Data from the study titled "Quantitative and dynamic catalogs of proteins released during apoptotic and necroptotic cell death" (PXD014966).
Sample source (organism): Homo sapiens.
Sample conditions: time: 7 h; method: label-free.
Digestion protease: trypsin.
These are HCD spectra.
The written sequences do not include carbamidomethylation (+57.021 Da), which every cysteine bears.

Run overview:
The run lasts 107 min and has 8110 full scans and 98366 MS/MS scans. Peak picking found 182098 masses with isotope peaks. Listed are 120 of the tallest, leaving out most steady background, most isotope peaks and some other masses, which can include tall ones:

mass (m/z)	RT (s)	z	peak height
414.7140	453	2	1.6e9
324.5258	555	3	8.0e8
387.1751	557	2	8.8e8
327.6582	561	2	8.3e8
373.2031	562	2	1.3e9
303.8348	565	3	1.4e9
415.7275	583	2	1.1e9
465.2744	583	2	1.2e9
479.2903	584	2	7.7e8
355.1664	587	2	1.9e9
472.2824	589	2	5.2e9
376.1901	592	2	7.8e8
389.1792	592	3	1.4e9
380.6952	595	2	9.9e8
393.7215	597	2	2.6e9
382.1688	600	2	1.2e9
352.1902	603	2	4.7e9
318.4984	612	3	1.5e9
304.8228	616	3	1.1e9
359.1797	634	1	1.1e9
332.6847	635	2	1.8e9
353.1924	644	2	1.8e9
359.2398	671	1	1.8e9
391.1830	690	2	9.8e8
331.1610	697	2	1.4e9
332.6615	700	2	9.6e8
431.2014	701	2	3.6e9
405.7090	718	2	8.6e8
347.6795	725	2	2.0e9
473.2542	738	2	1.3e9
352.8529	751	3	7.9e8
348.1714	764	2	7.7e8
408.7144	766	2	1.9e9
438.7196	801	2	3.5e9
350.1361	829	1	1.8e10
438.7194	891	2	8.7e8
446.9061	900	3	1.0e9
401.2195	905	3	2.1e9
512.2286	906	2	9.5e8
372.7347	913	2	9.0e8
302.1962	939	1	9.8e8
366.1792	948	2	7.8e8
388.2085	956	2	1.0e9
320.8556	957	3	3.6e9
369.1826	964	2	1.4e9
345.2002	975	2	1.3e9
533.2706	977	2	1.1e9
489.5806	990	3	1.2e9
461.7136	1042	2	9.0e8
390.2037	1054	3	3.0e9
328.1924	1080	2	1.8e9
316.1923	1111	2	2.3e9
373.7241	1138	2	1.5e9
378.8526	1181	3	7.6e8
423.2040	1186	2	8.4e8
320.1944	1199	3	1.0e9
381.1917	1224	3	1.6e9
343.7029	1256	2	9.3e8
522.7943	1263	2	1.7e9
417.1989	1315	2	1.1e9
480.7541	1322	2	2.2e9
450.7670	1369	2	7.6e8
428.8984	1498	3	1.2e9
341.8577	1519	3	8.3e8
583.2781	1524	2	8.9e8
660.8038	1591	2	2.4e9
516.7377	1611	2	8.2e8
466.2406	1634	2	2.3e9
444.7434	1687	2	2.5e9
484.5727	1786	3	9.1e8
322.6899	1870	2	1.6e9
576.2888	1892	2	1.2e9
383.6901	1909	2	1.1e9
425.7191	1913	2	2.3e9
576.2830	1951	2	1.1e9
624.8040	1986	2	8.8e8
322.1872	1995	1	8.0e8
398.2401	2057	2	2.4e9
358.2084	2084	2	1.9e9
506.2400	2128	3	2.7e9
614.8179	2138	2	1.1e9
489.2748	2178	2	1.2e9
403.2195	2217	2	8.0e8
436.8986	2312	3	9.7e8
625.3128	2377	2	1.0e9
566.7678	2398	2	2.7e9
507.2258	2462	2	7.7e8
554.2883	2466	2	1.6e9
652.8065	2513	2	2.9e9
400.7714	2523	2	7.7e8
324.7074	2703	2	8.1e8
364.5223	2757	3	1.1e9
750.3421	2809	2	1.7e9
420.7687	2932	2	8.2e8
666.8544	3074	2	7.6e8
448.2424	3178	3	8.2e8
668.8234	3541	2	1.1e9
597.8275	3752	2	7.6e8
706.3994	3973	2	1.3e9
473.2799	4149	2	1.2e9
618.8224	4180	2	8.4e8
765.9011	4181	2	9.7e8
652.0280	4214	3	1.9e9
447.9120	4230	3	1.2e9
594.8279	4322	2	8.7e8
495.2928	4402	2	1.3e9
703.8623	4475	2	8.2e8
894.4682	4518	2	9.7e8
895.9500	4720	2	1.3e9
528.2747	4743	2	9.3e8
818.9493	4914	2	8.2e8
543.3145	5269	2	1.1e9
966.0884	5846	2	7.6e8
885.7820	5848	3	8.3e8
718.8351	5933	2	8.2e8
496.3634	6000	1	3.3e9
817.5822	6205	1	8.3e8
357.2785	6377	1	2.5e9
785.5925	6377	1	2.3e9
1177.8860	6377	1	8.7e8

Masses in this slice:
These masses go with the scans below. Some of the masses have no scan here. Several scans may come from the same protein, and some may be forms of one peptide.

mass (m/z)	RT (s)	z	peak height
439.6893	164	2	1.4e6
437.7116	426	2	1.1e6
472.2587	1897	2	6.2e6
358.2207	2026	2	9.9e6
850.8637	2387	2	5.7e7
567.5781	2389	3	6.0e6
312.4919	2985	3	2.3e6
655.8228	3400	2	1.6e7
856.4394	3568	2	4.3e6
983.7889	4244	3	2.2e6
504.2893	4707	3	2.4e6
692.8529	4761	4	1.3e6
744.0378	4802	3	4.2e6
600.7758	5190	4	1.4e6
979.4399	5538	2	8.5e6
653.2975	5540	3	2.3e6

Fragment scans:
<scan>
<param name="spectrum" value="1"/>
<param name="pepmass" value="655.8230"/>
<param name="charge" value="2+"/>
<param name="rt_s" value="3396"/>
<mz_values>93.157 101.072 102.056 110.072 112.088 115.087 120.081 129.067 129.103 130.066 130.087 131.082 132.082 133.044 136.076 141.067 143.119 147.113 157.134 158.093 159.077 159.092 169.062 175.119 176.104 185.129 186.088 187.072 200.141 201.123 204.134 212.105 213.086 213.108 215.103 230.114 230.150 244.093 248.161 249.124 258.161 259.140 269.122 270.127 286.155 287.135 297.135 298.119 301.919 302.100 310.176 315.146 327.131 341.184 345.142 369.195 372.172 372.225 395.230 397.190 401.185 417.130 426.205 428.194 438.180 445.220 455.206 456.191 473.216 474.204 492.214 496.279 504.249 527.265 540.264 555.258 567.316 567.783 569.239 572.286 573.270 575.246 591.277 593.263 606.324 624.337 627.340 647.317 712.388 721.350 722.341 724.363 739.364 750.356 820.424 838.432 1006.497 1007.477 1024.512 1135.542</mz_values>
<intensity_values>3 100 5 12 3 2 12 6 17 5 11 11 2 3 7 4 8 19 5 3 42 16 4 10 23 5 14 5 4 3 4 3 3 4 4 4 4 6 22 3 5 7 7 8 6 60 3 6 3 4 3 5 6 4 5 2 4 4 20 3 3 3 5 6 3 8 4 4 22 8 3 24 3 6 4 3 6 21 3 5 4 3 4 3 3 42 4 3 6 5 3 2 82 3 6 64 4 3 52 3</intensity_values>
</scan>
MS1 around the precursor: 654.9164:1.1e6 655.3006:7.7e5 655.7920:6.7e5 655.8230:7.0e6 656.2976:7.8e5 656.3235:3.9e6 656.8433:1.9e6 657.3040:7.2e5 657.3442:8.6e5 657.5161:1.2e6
Candidate peptides:
1. TGQWVDGATFTK | near certain
Protein: C-type lectin domain family 2 member B (CLEC2B, Q92478)
Peaks accounted for: 101.072 Imm-Q, 739.364 y7+, 838.432 y8+, 287.135 b3+, 1024.512 y9+, 624.337 y6+, 159.077 b2+, 496.279 y4+, 473.216 b4+, 248.161 y2+, 567.783 y10-H2O++, 395.230 y3+, 147.113 y1+, 129.103 y1-H2O+, 159.092 Imm-W, 186.088 GQ internal, 120.081 Imm-F, 130.087 y1-NH3+, 131.082 a2+, 445.220 a4+, 259.140 a3+, 269.122 b3-H2O+, 286.155 WV internal, 129.067 GA internal, 820.424 y8-H2O+, 567.316 y5+, 244.093 DGA internal, 258.161 WV-CO internal, 315.146 QW internal, 572.286 b5+, 721.350 y7-H2O+, 345.142 DGAT internal, 141.067 b2-H2O+, 230.150 y2-H2O+, 1006.497 y9-H2O+, 455.206 b4-H2O+, 230.114 GAT internal, 456.191 b4-NH3+, 215.103 VD internal, 249.124 TF internal, 212.105 GAT-H2O internal, 1135.542 y10-NH3+, 647.317 precursor-NH3++, 504.249 y9-NH3++, 722.341 y7-NH3+, 555.258 b5-NH3+, 606.324 y6-H2O+, 401.185 WVD internal, 158.093 GQ-CO internal, 1007.477 y9-NH3+

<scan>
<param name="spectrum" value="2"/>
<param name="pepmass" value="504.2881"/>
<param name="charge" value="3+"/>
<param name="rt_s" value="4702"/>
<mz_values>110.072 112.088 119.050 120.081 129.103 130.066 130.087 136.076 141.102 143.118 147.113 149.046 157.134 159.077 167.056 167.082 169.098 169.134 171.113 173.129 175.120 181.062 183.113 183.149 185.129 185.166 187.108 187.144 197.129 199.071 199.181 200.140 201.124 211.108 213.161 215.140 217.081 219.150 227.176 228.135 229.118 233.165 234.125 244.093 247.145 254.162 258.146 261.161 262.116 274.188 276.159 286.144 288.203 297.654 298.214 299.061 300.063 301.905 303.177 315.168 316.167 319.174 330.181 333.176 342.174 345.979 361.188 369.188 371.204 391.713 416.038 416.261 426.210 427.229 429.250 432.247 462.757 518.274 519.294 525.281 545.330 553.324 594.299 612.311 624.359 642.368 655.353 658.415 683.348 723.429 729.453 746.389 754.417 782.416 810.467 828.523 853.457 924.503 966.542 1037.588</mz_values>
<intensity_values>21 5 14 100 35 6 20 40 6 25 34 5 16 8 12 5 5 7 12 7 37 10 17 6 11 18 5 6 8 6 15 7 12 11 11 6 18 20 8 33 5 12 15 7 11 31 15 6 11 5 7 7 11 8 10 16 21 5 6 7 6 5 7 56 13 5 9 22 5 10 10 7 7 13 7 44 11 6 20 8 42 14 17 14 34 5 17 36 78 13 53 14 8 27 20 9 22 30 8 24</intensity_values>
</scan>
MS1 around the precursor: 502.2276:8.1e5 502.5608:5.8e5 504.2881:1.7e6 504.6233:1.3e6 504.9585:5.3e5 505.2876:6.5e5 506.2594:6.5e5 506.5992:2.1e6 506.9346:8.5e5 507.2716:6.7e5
Candidate peptides:
1. INFVLNSVAHLQR | near certain
Protein: TELO2-interacting protein 1 homolog (TTI1, O43156)
Peaks accounted for: 120.081 Imm-F, 175.120 y1+, 624.359 y5+, 228.135 b2+, 924.503 y8+, 1037.588 y9+, 110.072 Imm-H, 810.467 y7+, 519.294 y9++, 258.146 SVA internal, 553.324 y4+, 723.429 y6+, 211.108 b2-NH3+, 462.757 y8++, 361.188 NFV internal, 315.168 LNS internal, 200.140 a2+, 416.261 y3+, 303.177 y2+, 642.368 y11++, 112.088 Imm-R-NH3

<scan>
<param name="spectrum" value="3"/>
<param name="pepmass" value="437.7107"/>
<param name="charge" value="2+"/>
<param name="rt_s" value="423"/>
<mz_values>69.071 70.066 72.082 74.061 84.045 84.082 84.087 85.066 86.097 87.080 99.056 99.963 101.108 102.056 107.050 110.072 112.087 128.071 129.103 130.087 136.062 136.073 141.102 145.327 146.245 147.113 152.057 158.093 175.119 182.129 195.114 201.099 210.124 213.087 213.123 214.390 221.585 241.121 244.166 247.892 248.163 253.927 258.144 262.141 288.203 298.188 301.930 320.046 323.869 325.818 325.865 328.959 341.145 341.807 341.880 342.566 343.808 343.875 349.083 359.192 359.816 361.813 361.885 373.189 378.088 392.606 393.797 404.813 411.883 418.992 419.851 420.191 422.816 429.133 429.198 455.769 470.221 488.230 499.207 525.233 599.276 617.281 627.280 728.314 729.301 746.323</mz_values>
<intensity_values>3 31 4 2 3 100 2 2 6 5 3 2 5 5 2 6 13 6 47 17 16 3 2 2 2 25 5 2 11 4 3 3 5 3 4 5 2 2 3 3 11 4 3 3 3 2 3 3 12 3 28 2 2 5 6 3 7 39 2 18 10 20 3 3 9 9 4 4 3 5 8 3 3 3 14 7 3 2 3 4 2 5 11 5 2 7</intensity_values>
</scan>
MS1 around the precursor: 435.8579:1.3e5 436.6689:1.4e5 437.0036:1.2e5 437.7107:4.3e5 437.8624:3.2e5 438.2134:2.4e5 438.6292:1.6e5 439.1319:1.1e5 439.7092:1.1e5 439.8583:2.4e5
Candidate peptides:
1. KEEEPDK | near certain
Protein: Pre-mRNA-splicing factor ATP-dependent RNA helicase PRP16 (DHX38, Q92620)
Peaks accounted for: 84.082 Imm-K-NH3, 129.103 y1-H2O+, 70.066 Imm-P, 147.113 y1+, 359.192 y3+, 130.087 y1-NH3+, 429.198 precursor-NH3++, 746.323 y6+, 101.108 a1+, 728.314 b6+, 102.056 Imm-E, 617.281 y5+, 258.144 b2+, 262.141 y2+, 84.045 Imm-E-H2O, 470.221 y4-H2O+, 499.207 b4-NH3+, 599.276 y5-H2O+, 488.230 y4+, 241.121 b2-NH3+, 729.301 y6-NH3+

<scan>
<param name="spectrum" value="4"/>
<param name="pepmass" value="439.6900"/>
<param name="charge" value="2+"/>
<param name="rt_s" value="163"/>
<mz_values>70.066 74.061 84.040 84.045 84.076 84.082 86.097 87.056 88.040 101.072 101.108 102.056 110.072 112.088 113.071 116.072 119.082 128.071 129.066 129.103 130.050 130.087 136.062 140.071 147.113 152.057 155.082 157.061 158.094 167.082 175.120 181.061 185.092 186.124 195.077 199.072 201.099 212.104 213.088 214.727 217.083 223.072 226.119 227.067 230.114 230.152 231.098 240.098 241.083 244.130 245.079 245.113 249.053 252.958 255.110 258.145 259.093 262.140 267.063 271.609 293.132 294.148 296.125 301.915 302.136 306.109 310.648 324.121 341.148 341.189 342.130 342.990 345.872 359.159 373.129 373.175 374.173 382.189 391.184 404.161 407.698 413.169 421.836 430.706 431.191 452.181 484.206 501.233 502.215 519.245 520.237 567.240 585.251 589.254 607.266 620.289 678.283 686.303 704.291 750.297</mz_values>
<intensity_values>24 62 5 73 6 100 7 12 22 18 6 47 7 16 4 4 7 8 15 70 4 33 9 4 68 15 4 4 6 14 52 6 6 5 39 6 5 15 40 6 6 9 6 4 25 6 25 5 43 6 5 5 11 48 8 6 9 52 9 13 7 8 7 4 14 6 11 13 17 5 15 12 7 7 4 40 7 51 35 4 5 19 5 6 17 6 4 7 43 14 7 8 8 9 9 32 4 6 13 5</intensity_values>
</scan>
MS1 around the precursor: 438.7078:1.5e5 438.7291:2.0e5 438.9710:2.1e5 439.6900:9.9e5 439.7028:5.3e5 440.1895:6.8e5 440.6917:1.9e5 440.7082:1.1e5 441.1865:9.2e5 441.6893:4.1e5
Candidate peptides:
1. EETQEDK | near certain
Protein: Tyrosine-protein phosphatase non-receptor type 1 (PTPN1, P18031)
Peaks accounted for: 84.082 Imm-K-NH3, 84.045 Imm-E-H2O, 129.103 y1-H2O+, 147.113 y1+, 74.061 Imm-T, 262.140 y2+, 102.056 a1+, 241.083 b2-H2O+, 502.215 y4-NH3+, 373.175 y3-H2O+, 391.184 y3+, 130.087 y1-NH3+, 620.289 y5+, 231.098 a2+, 88.040 Imm-D, 101.072 Imm-Q, 341.148 ETQ-H2O internal, 342.130 b3-H2O+, 519.245 y4+, 302.136 y5-NH3++, 310.648 y5++, 259.093 b2+, 359.159 ETQ internal, 501.233 y4-H2O+, 244.130 y2-H2O+, 101.108 Imm-K, 245.113 y2-NH3+

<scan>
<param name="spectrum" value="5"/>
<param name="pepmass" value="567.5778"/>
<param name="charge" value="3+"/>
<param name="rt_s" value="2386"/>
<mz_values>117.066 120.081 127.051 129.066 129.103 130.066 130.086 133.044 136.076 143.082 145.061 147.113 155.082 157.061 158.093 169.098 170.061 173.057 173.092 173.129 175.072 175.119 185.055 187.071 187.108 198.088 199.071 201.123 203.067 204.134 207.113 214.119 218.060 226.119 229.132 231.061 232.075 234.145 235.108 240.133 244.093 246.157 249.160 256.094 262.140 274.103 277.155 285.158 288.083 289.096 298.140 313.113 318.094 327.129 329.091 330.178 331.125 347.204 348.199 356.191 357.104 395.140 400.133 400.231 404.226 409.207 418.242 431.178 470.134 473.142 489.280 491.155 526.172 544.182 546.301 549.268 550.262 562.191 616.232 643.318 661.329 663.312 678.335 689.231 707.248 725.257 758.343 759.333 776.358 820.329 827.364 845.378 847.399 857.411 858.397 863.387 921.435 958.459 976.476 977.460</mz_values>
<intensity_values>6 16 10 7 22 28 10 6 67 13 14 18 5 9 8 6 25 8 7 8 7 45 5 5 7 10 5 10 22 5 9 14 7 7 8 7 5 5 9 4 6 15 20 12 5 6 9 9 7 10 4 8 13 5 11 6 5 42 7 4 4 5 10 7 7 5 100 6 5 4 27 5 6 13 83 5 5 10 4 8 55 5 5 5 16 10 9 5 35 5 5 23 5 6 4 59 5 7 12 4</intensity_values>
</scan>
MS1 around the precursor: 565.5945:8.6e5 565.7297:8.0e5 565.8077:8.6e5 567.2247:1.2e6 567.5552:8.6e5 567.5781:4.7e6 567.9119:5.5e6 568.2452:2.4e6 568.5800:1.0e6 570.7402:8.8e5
Candidate peptides:
1. GSEGCAYLSDDGAATAR | near certain
Protein: C-type lectin domain family 2 member B (CLEC2B, Q92478)
Peaks accounted for: 418.242 y4+, 546.301 y6+, 136.076 Imm-Y, 863.387 y9+, 661.329 y7+, 175.119 y1+, 347.204 y3+, 776.358 y8+, 489.280 y5+, 845.378 y9-H2O+, 203.067 SD internal, 249.160 YL-CO internal, 707.248 b7-H2O+, 246.157 y2+, 145.061 b2+, 544.182 b6-H2O+, 143.082 AA internal, 318.094 SDD internal, 256.094 b3-H2O+, 976.476 y10+, 289.096 GCA internal, 201.123 LS internal, 127.051 b2-H2O+, 562.191 b6+, 725.257 b7+, 758.343 y8-H2O+, 277.155 YL internal, 207.113 AY-CO internal, 235.108 AY internal, 173.057 DG internal, 313.113 b4-H2O+, 158.093 y1-NH3+, 643.318 y7-H2O+, 173.129 LS-CO internal, 229.132 y2-NH3+, 400.231 y4-H2O+, 175.072 SD-CO internal, 218.060 GC internal, 958.459 y10-H2O+, 129.066 GA internal, 231.061 DD internal, 288.083 DDG internal, 173.092 AT internal, 133.044 Imm-C(cam), 330.178 y3-NH3+, 244.093 DGA internal, 117.066 a2+, 431.178 LSDD internal, 274.103 b3+, 395.140 CAY internal, 331.125 b4+, 185.055 SD-H2O internal, 187.071 EG internal, 155.082 AT-H2O internal, 820.329 b8-H2O+, 491.155 b5+, 759.333 y8-NH3+, 232.075 CA internal, 473.142 b5-H2O+

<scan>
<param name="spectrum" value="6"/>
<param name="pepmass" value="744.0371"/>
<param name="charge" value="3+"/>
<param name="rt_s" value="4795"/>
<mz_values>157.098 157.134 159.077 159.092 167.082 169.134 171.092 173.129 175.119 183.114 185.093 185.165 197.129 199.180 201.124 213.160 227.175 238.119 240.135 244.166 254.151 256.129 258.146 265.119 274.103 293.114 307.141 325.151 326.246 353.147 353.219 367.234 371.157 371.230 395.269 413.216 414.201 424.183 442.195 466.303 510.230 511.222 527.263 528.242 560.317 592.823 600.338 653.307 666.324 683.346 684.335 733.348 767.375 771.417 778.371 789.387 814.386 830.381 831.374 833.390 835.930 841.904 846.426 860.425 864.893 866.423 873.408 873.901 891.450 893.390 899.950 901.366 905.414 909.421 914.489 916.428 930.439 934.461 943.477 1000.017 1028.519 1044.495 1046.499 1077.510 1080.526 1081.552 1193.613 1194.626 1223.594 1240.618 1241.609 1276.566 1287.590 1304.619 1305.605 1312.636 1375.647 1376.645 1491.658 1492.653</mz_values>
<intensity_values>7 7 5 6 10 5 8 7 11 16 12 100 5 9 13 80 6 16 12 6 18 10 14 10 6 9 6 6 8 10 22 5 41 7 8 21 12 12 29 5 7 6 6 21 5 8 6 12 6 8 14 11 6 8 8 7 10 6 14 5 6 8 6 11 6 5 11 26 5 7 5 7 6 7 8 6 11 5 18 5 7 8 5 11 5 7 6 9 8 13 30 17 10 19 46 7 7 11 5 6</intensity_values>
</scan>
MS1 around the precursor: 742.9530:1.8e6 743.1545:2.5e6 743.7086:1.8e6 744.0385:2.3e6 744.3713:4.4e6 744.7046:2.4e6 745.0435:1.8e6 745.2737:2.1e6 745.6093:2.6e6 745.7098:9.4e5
Candidate peptides: unknown

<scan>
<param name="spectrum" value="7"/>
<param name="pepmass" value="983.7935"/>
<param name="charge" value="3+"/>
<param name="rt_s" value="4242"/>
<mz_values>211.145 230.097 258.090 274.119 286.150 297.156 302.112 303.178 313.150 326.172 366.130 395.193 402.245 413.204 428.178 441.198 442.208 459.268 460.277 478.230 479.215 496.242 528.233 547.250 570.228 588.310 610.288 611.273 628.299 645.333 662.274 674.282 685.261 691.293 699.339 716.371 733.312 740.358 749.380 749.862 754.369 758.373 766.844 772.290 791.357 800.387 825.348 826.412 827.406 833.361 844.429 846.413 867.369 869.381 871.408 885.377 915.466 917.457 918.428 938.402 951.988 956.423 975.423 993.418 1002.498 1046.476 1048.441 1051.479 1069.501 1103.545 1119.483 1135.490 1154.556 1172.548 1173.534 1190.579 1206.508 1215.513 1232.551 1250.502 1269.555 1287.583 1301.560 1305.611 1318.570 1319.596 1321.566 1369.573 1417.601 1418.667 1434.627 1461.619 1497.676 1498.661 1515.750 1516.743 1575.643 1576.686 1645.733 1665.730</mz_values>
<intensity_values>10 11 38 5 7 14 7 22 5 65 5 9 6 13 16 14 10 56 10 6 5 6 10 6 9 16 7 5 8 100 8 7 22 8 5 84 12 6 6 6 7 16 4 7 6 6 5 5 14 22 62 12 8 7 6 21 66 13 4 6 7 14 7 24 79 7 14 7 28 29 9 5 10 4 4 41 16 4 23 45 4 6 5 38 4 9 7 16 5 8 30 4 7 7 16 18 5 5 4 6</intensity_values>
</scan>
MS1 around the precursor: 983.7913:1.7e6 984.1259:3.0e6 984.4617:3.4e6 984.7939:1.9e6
Candidate peptides:
1. IAPCPSQDSLYSDPLDSTSAQAGEGVQR | near certain
Protein: Docking protein 1 (DOK1, Q99704)
Peaks accounted for: 645.333 y6+, 716.371 y7+, 1002.498 y10+, 915.466 y9+, 326.172 DPL internal, 844.429 y8+, 459.268 y4+, 1190.579 y12+, 1305.611 y13+, 258.090 PC internal, 1434.627 b13+, 1103.545 y11+, 1069.501 b10+, 303.178 y2+, 685.261 PCPSQD internal, 1516.743 y15+ M+1, 1515.750 y15+, 758.373 y15++, 428.178 PSQD internal, 588.310 y5+, 827.406 y8-NH3+, 441.198 DPLD internal, 956.423 b9+, 413.204 SDPL internal, 230.097 PC-CO internal, 442.208 b4+, 211.145 PL internal, 1319.596 b12+, 628.299 PSQDSL internal, 286.150 y2-NH3+, 869.381 b8+, 1287.583 y13-H2O+, 938.402 b9-H2O+, 402.245 y3+, 749.862 y15-NH3++, 366.130 YSD internal, 313.150 PSQ internal, 1417.601 b13-NH3+, 479.215 DSLY internal, 826.412 y8-H2O+, 699.339 y7-NH3+

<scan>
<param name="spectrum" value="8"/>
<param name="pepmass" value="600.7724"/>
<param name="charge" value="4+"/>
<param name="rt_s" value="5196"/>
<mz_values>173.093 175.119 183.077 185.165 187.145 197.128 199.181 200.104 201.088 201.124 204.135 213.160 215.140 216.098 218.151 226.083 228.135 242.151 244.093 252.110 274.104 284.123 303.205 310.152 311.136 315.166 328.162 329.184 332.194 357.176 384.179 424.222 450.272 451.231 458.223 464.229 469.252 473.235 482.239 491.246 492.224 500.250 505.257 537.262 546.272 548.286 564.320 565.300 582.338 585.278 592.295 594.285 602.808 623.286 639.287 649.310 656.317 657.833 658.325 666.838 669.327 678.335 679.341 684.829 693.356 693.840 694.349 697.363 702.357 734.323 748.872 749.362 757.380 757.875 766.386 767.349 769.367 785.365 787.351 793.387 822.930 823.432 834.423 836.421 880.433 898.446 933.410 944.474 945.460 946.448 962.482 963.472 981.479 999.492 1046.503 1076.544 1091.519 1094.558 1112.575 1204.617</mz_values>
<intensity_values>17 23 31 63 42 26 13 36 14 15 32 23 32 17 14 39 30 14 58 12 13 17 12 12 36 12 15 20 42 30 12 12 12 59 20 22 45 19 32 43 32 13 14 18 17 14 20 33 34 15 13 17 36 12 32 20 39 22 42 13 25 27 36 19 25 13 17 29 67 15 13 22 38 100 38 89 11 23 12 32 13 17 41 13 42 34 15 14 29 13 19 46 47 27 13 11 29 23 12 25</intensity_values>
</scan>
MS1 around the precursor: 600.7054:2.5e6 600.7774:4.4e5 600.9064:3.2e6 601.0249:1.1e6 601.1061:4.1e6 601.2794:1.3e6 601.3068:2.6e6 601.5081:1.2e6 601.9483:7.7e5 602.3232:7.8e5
Candidate peptides: no reliable match

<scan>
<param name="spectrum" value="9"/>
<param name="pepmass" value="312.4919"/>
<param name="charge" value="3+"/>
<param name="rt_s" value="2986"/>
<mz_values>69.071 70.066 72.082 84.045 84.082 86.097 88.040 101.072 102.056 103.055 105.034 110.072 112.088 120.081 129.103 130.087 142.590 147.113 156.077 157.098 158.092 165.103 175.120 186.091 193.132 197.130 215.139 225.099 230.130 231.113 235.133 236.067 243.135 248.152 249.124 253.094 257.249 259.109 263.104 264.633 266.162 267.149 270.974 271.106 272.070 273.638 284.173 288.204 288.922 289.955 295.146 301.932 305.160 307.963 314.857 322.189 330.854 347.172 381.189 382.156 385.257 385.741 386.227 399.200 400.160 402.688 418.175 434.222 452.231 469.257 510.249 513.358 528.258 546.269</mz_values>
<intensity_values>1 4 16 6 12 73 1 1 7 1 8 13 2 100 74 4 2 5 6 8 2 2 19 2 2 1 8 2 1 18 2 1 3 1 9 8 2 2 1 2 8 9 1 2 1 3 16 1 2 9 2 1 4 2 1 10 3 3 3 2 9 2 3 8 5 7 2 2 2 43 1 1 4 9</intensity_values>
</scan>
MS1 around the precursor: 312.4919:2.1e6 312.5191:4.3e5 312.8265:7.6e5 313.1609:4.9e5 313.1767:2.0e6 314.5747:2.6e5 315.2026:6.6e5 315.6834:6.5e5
Candidate peptides:
1. LEFFDHK | near certain
Protein: Docking protein 1 (DOK1, Q99704)
Peaks accounted for: 120.081 Imm-F, 129.103 y1-H2O+, 86.097 Imm-L/I, 284.173 y2+, 110.072 Imm-H, 84.082 Imm-K-NH3, 546.269 y4+, 267.149 y2-NH3+, 266.162 y2-H2O+, 215.139 a2+, 253.094 DH internal, 399.200 y3+, 102.056 Imm-E, 402.688 y6-H2O++, 84.045 Imm-E-H2O, 400.160 FDH internal, 147.113 y1+, 528.258 y4-H2O+, 130.087 y1-NH3+, 273.638 y4++, 381.189 y3-H2O+, 243.135 b2+, 347.172 y5++, 142.590 y2++, 295.146 FF internal, 225.099 DH-CO internal, 264.633 y4-H2O++, 88.040 Imm-D, 263.104 FD internal

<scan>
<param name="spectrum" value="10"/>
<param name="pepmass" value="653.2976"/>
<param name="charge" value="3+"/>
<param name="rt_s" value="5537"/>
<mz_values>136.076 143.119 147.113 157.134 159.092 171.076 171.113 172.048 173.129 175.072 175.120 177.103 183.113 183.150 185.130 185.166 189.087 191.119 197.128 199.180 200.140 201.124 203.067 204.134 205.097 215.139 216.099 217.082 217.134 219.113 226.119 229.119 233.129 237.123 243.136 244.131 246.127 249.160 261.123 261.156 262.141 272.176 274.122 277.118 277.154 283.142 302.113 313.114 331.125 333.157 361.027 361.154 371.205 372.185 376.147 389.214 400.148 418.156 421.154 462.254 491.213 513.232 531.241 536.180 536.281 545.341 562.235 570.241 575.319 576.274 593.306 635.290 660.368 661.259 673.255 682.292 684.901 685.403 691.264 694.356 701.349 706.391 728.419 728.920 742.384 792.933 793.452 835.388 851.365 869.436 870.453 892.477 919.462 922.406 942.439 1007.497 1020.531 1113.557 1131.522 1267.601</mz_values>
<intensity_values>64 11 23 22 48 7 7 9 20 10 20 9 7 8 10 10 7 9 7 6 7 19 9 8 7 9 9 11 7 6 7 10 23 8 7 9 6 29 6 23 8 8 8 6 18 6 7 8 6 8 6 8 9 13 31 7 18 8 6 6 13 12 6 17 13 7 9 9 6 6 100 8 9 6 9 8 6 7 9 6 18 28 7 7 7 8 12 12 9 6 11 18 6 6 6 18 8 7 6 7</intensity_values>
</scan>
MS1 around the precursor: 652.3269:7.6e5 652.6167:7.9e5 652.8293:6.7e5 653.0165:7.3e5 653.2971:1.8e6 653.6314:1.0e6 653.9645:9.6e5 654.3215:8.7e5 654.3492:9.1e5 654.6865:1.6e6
Candidate peptides:
1. DSQSLCPYDWIGFQNK | near certain
Protein: C-type lectin domain family 2 member B (CLEC2B, Q92478)
Peaks accounted for: 593.306 y5+, 136.076 Imm-Y, 159.092 Imm-W, 376.147 PYD internal, 706.391 y6+, 261.156 y2+, 147.113 y1+, 1007.497 y8+, 892.477 y7+, 400.148 b4-H2O+, 536.180 CPYD internal, 372.185 y3-NH3+, 536.281 y4+, 513.232 b5-H2O+, 175.072 a2+, 203.067 b2+, 691.264 b6+, 673.255 b6-H2O+, 244.131 y2-NH3+, 371.205 y3-H2O+, 361.154 SLC internal, 418.156 b4+, 313.114 b3-H2O+, 333.157 GFQ internal, 1267.601 y10+, 389.214 y3+, 531.241 b5+, 576.274 y5-NH3+, 331.125 b3+, 421.154 CPY internal

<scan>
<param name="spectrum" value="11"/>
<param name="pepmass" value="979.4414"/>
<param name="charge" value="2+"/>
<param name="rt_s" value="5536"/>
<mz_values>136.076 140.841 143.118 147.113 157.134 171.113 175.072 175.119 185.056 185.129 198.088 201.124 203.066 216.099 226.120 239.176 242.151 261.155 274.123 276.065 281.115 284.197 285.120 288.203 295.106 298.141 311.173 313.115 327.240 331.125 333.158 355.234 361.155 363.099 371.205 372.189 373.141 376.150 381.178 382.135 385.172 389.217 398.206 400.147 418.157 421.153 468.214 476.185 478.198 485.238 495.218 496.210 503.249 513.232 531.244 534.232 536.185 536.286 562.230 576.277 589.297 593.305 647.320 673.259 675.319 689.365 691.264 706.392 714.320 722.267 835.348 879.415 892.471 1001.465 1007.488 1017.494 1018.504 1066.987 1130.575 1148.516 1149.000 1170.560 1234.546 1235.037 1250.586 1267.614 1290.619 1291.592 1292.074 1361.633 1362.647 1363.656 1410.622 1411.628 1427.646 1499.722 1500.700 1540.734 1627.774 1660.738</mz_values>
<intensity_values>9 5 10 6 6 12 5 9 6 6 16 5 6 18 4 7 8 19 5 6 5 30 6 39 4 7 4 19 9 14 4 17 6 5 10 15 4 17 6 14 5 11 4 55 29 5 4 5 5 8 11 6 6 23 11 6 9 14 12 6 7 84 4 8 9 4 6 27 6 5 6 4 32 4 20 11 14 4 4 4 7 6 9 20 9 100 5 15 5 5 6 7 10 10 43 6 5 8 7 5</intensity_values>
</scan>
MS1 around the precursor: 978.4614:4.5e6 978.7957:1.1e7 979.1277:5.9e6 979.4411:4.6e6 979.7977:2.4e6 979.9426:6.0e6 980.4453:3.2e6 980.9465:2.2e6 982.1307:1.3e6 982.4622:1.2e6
Same neutral mass as scan 10, at another charge and at about the same time. The peaks in common include that scan's y2+, y3+, y4+, y5+, y6+, y7+, y8+ and y10+.
Candidate peptides:
1. DSQSLCPYDWIGFQNK | near certain
Protein: C-type lectin domain family 2 member B (CLEC2B, Q92478)
Peaks accounted for: 1267.614 y10+, 593.305 y5+, 400.147 b4-H2O+, 1427.646 y11+, 892.471 y7+, 418.157 b4+, 706.392 y6+, 513.232 b5-H2O+, 1007.488 y8+, 313.115 b3-H2O+, 261.155 y2+, 216.099 SQ internal, 376.150 PYD internal, 198.088 SQ-H2O internal, 372.189 y3-NH3+, 331.125 b3+, 536.286 y4+, 562.230 PYDW internal, 531.244 b5+, 389.217 y3+, 1411.628 y11-NH3+ M+1, 1410.622 y11-NH3+, 371.205 y3-H2O+, 675.319 PYDWI internal, 1250.586 y10-NH3+, 536.185 CPYD internal, 136.076 Imm-Y, 673.259 b6-H2O+, 1540.734 y12+, 1627.774 y13+, 185.056 b2-H2O+, 714.320 y11++, 1170.560 y9+, 147.113 y1+, 576.277 y5-NH3+, 503.249 a5+, 691.264 b6+, 203.066 b2+, 361.155 SLC internal, 421.153 CPY internal, 201.124 SL internal, 175.072 a2+, 274.123 LC internal, 689.365 y6-NH3+, 333.158 GFQ internal
Likely also present: GLLALGDYMNVQCHACIGGTNVGEDIR/3 at m/z 978.46, with 171.113 b2+, 175.119 y1+, 284.197 b3+, 288.203 y2+, 355.234 b4+, 589.297 y5+, 1017.494 y10+, 1130.575 y11+, 1290.619 y12+

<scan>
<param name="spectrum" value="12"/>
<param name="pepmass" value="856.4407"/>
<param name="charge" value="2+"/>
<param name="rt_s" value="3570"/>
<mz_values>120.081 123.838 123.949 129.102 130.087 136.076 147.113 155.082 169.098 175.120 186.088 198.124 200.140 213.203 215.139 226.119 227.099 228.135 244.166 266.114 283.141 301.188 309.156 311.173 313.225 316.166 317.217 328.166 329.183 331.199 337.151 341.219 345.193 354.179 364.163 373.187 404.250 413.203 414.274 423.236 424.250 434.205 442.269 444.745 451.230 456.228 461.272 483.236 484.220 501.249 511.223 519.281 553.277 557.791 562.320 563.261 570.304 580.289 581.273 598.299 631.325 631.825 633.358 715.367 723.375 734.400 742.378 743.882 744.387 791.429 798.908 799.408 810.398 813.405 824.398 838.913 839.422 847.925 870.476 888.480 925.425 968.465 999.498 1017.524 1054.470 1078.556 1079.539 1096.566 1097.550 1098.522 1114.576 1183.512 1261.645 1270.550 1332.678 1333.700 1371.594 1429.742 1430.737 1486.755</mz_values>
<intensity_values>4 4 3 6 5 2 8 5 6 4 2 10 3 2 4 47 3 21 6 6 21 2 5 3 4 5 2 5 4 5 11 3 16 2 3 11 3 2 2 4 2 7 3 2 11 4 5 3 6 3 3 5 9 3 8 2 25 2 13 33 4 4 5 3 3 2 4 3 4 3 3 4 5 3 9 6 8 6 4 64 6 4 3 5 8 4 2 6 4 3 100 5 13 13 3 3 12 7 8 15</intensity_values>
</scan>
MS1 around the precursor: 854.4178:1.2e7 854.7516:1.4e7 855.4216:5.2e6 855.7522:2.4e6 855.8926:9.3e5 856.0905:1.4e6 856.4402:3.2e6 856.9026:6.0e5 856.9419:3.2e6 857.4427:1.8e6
Candidate peptides:
1. PQGPAFPEPGTATGSGIK | near certain
Protein: Docking protein 1 (DOK1, Q99704)
Peaks accounted for: 1114.576 y12+, 888.480 y10+, 226.119 b2+, 598.299 b6+, 570.304 a6+, 283.141 b3+, 1486.755 y16+, 581.273 b6-NH3+, 1261.645 y13+, 373.187 GPAF internal, 451.230 b5+, 198.124 a2+, 824.398 b8+, 562.320 y6+, 1430.737 y15+ M+1, 147.113 y1+, 1429.742 y15+, 434.205 b5-NH3+, 1096.566 y12-H2O+, 847.925 precursor-NH3++, 129.102 y1-H2O+, 169.098 PA internal, 266.114 b3-NH3+, 461.272 y5+, 130.087 y1-NH3+, 155.082 GP internal, 1017.524 y11+, 633.358 y7+, 316.166 PAF internal, 1097.550 y12-NH3+, 870.476 y10-H2O+, 744.387 y16++ M+1, 423.236 a5+, 631.825 y13++ M+1, 799.408 y17-H2O++ M+1, 631.325 y13++, 120.081 Imm-F, 743.882 y16++, 798.908 y17-H2O++, 1332.678 y14+, 557.791 y12++, 715.367 y15++, 791.429 y9+, 404.250 y4+, 317.217 y3+, 354.179 QGPA internal, 186.088 QG internal, 580.289 b6-H2O+, 734.400 y8+, 444.745 y10++

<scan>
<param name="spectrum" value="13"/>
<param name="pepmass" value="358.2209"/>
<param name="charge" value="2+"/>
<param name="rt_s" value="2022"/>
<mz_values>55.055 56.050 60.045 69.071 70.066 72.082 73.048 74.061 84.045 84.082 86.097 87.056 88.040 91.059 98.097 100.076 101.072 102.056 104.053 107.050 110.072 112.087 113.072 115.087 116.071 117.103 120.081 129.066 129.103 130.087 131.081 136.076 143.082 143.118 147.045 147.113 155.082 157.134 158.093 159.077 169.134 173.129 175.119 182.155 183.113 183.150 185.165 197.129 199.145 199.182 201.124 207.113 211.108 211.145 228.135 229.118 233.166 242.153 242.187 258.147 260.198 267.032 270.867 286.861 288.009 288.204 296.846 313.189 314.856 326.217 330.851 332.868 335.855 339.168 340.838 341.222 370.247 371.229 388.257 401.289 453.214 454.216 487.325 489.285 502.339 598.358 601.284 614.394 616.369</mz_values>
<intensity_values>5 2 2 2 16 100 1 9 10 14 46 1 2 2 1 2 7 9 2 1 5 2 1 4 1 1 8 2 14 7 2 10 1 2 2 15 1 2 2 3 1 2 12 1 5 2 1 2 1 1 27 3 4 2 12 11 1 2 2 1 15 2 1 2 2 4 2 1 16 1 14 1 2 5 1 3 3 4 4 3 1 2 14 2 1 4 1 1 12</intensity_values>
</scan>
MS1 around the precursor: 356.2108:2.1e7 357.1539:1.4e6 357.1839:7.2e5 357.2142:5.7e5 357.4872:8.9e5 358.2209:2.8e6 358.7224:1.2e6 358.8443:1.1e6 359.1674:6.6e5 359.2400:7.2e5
Candidate peptides: not identified

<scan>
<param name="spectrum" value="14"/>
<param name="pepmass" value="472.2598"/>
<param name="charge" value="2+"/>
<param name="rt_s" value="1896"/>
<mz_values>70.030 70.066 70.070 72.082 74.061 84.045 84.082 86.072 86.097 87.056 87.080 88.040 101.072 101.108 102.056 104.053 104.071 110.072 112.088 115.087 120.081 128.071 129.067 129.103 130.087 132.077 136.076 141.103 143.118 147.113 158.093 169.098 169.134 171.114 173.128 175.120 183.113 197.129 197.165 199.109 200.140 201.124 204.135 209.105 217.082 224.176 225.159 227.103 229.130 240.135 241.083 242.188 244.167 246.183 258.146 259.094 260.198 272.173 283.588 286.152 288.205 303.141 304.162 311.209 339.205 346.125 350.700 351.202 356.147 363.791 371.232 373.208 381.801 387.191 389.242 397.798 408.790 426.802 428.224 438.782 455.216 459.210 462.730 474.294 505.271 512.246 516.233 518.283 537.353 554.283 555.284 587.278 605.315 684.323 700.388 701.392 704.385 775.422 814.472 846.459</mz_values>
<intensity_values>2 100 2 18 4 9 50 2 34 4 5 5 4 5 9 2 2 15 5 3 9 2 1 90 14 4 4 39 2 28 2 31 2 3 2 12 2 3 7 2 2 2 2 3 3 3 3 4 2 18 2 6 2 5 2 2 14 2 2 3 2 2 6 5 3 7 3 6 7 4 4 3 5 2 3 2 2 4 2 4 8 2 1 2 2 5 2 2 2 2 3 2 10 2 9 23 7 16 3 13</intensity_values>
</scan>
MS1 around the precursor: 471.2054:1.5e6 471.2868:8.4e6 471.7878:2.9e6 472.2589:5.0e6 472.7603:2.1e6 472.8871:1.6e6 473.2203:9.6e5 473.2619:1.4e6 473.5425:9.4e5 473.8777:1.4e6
Candidate peptides:
1. PAAVSEELK | near certain
Protein: TELO2-interacting protein 1 homolog (TTI1, O43156)
Peaks accounted for: 70.066 Imm-P, 129.103 y1-H2O+, 84.082 Imm-K-NH3, 141.103 a2+, 86.097 Imm-L/I, 169.098 b2+, 147.113 y1+, 240.135 b3+, 72.082 Imm-V, 775.422 y7+, 260.198 y2+, 130.087 y1-NH3+, 846.459 y8+, 605.315 y5+, 102.056 Imm-E, 84.045 Imm-E-H2O, 346.125 SEE internal, 704.385 y6+, 242.188 y2-H2O+, 311.209 a4+, 101.108 Imm-K, 371.232 y3-H2O+, 555.284 b6+, 217.082 SE internal, 339.205 b4+, 389.242 y3+, 171.114 AV internal, 143.118 AV-CO internal, 518.283 y4+, 258.146 AVS internal, 259.094 EE internal, 684.323 b7+, 459.210 SEEL internal, 241.083 EE-H2O internal, 387.191 AVSE internal

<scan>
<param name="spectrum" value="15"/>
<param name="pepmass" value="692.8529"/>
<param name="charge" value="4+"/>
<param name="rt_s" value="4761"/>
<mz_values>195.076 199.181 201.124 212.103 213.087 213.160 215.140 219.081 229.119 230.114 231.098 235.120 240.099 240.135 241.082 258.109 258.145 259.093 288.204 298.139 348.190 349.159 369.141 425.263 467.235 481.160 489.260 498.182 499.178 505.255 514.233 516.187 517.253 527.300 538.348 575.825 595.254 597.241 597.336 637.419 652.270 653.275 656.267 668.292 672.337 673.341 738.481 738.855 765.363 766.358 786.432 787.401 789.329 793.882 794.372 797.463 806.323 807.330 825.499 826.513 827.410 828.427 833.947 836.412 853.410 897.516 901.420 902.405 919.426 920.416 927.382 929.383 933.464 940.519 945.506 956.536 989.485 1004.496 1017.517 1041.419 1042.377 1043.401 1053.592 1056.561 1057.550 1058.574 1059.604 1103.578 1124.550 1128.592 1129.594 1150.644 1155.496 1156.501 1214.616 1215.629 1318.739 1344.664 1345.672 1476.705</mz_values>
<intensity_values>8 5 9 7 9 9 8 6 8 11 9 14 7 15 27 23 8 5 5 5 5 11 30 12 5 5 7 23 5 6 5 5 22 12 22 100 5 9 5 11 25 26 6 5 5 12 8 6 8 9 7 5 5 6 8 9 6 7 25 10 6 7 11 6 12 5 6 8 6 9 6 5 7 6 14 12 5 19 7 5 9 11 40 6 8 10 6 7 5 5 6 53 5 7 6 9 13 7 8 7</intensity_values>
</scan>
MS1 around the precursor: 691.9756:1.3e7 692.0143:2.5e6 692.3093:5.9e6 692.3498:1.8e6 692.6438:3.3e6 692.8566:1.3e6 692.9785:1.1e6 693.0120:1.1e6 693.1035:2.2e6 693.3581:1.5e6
Candidate peptides:
1. EEQEVAM[Oxidation]LGVPHNPAPPMSTVIHIR | near certain
Protein: Interferon-induced transmembrane protein 2 (IFITM2, Q01629)
Peaks accounted for: 575.825 y10++, 1150.644 y10+, 1053.592 y9+, 369.141 b3-H2O+, 241.082 b2-H2O+, 825.499 y7+, 258.109 EQ internal, 498.182 b4-H2O+, 517.253 PHNPA internal, 538.348 y4+, 235.120 PH internal, 1318.739 y12+, 425.263 y3+, 956.536 y8+, 527.300 y9++, 230.114 EQ-CO internal, 637.419 y5+, 833.947 y15++, 201.124 TV internal, 231.098 a2+, 213.160 VI internal, 229.119 EV internal, 765.363 b14-H2O++, 240.099 EQ-H2O internal, 212.103 NP internal, 219.081 AM[Oxidation] internal, 288.204 y2+, 668.292 b6-H2O+, 514.233 PPMST internal, 259.093 b2+
Likely also present: VSALTQMESACVSIHEALK/3 at m/z 692.01, with 258.145 b3+, 597.336 y5+, 1056.561 y9+, 1214.616 y11+

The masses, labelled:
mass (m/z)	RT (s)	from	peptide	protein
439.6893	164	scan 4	EETQEDK	PTPN1
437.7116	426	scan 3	KEEEPDK	DHX38
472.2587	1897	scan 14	PAAVSEELK	TTI1
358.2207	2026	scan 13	unlabelled	-
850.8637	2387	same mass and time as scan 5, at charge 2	GSEGCAYLSDDGAATAR	CLEC2B
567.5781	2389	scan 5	GSEGCAYLSDDGAATAR	CLEC2B
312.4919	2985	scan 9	LEFFDHK	DOK1
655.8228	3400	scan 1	TGQWVDGATFTK	CLEC2B
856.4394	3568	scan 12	PQGPAFPEPGTATGSGIK	DOK1
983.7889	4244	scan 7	IAPCPSQDSLYSDPLDSTSAQAGEGVQR	DOK1
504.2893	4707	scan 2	INFVLNSVAHLQR	TTI1
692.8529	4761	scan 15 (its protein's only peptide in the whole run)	EEQEVAM[Oxidation]LGVPHNPAPPMSTVIHIR	IFITM2 (rests on one peptide)
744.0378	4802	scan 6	unlabelled	-
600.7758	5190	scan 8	unlabelled	-
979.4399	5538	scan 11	DSQSLCPYDWIGFQNK	CLEC2B
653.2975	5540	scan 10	DSQSLCPYDWIGFQNK	CLEC2B

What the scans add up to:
- Scans 1, 5, 10 and 11: 3 peptides of C-type lectin domain family 2 member B (CLEC2B, Q92478). These scans cover residues 30-45, 102-113 and 119-135 of its 149 residues.
- Scans 2 and 14: 2 peptides of TELO2-interacting protein 1 homolog (TTI1, O43156). These scans cover residues 112-120 and 415-427 of its 1089 residues.
- Scans 7, 9 and 12: 3 peptides of Docking protein 1 (DOK1, Q99704). These scans cover residues 40-46, 305-332 and 425-442 of its 481 residues.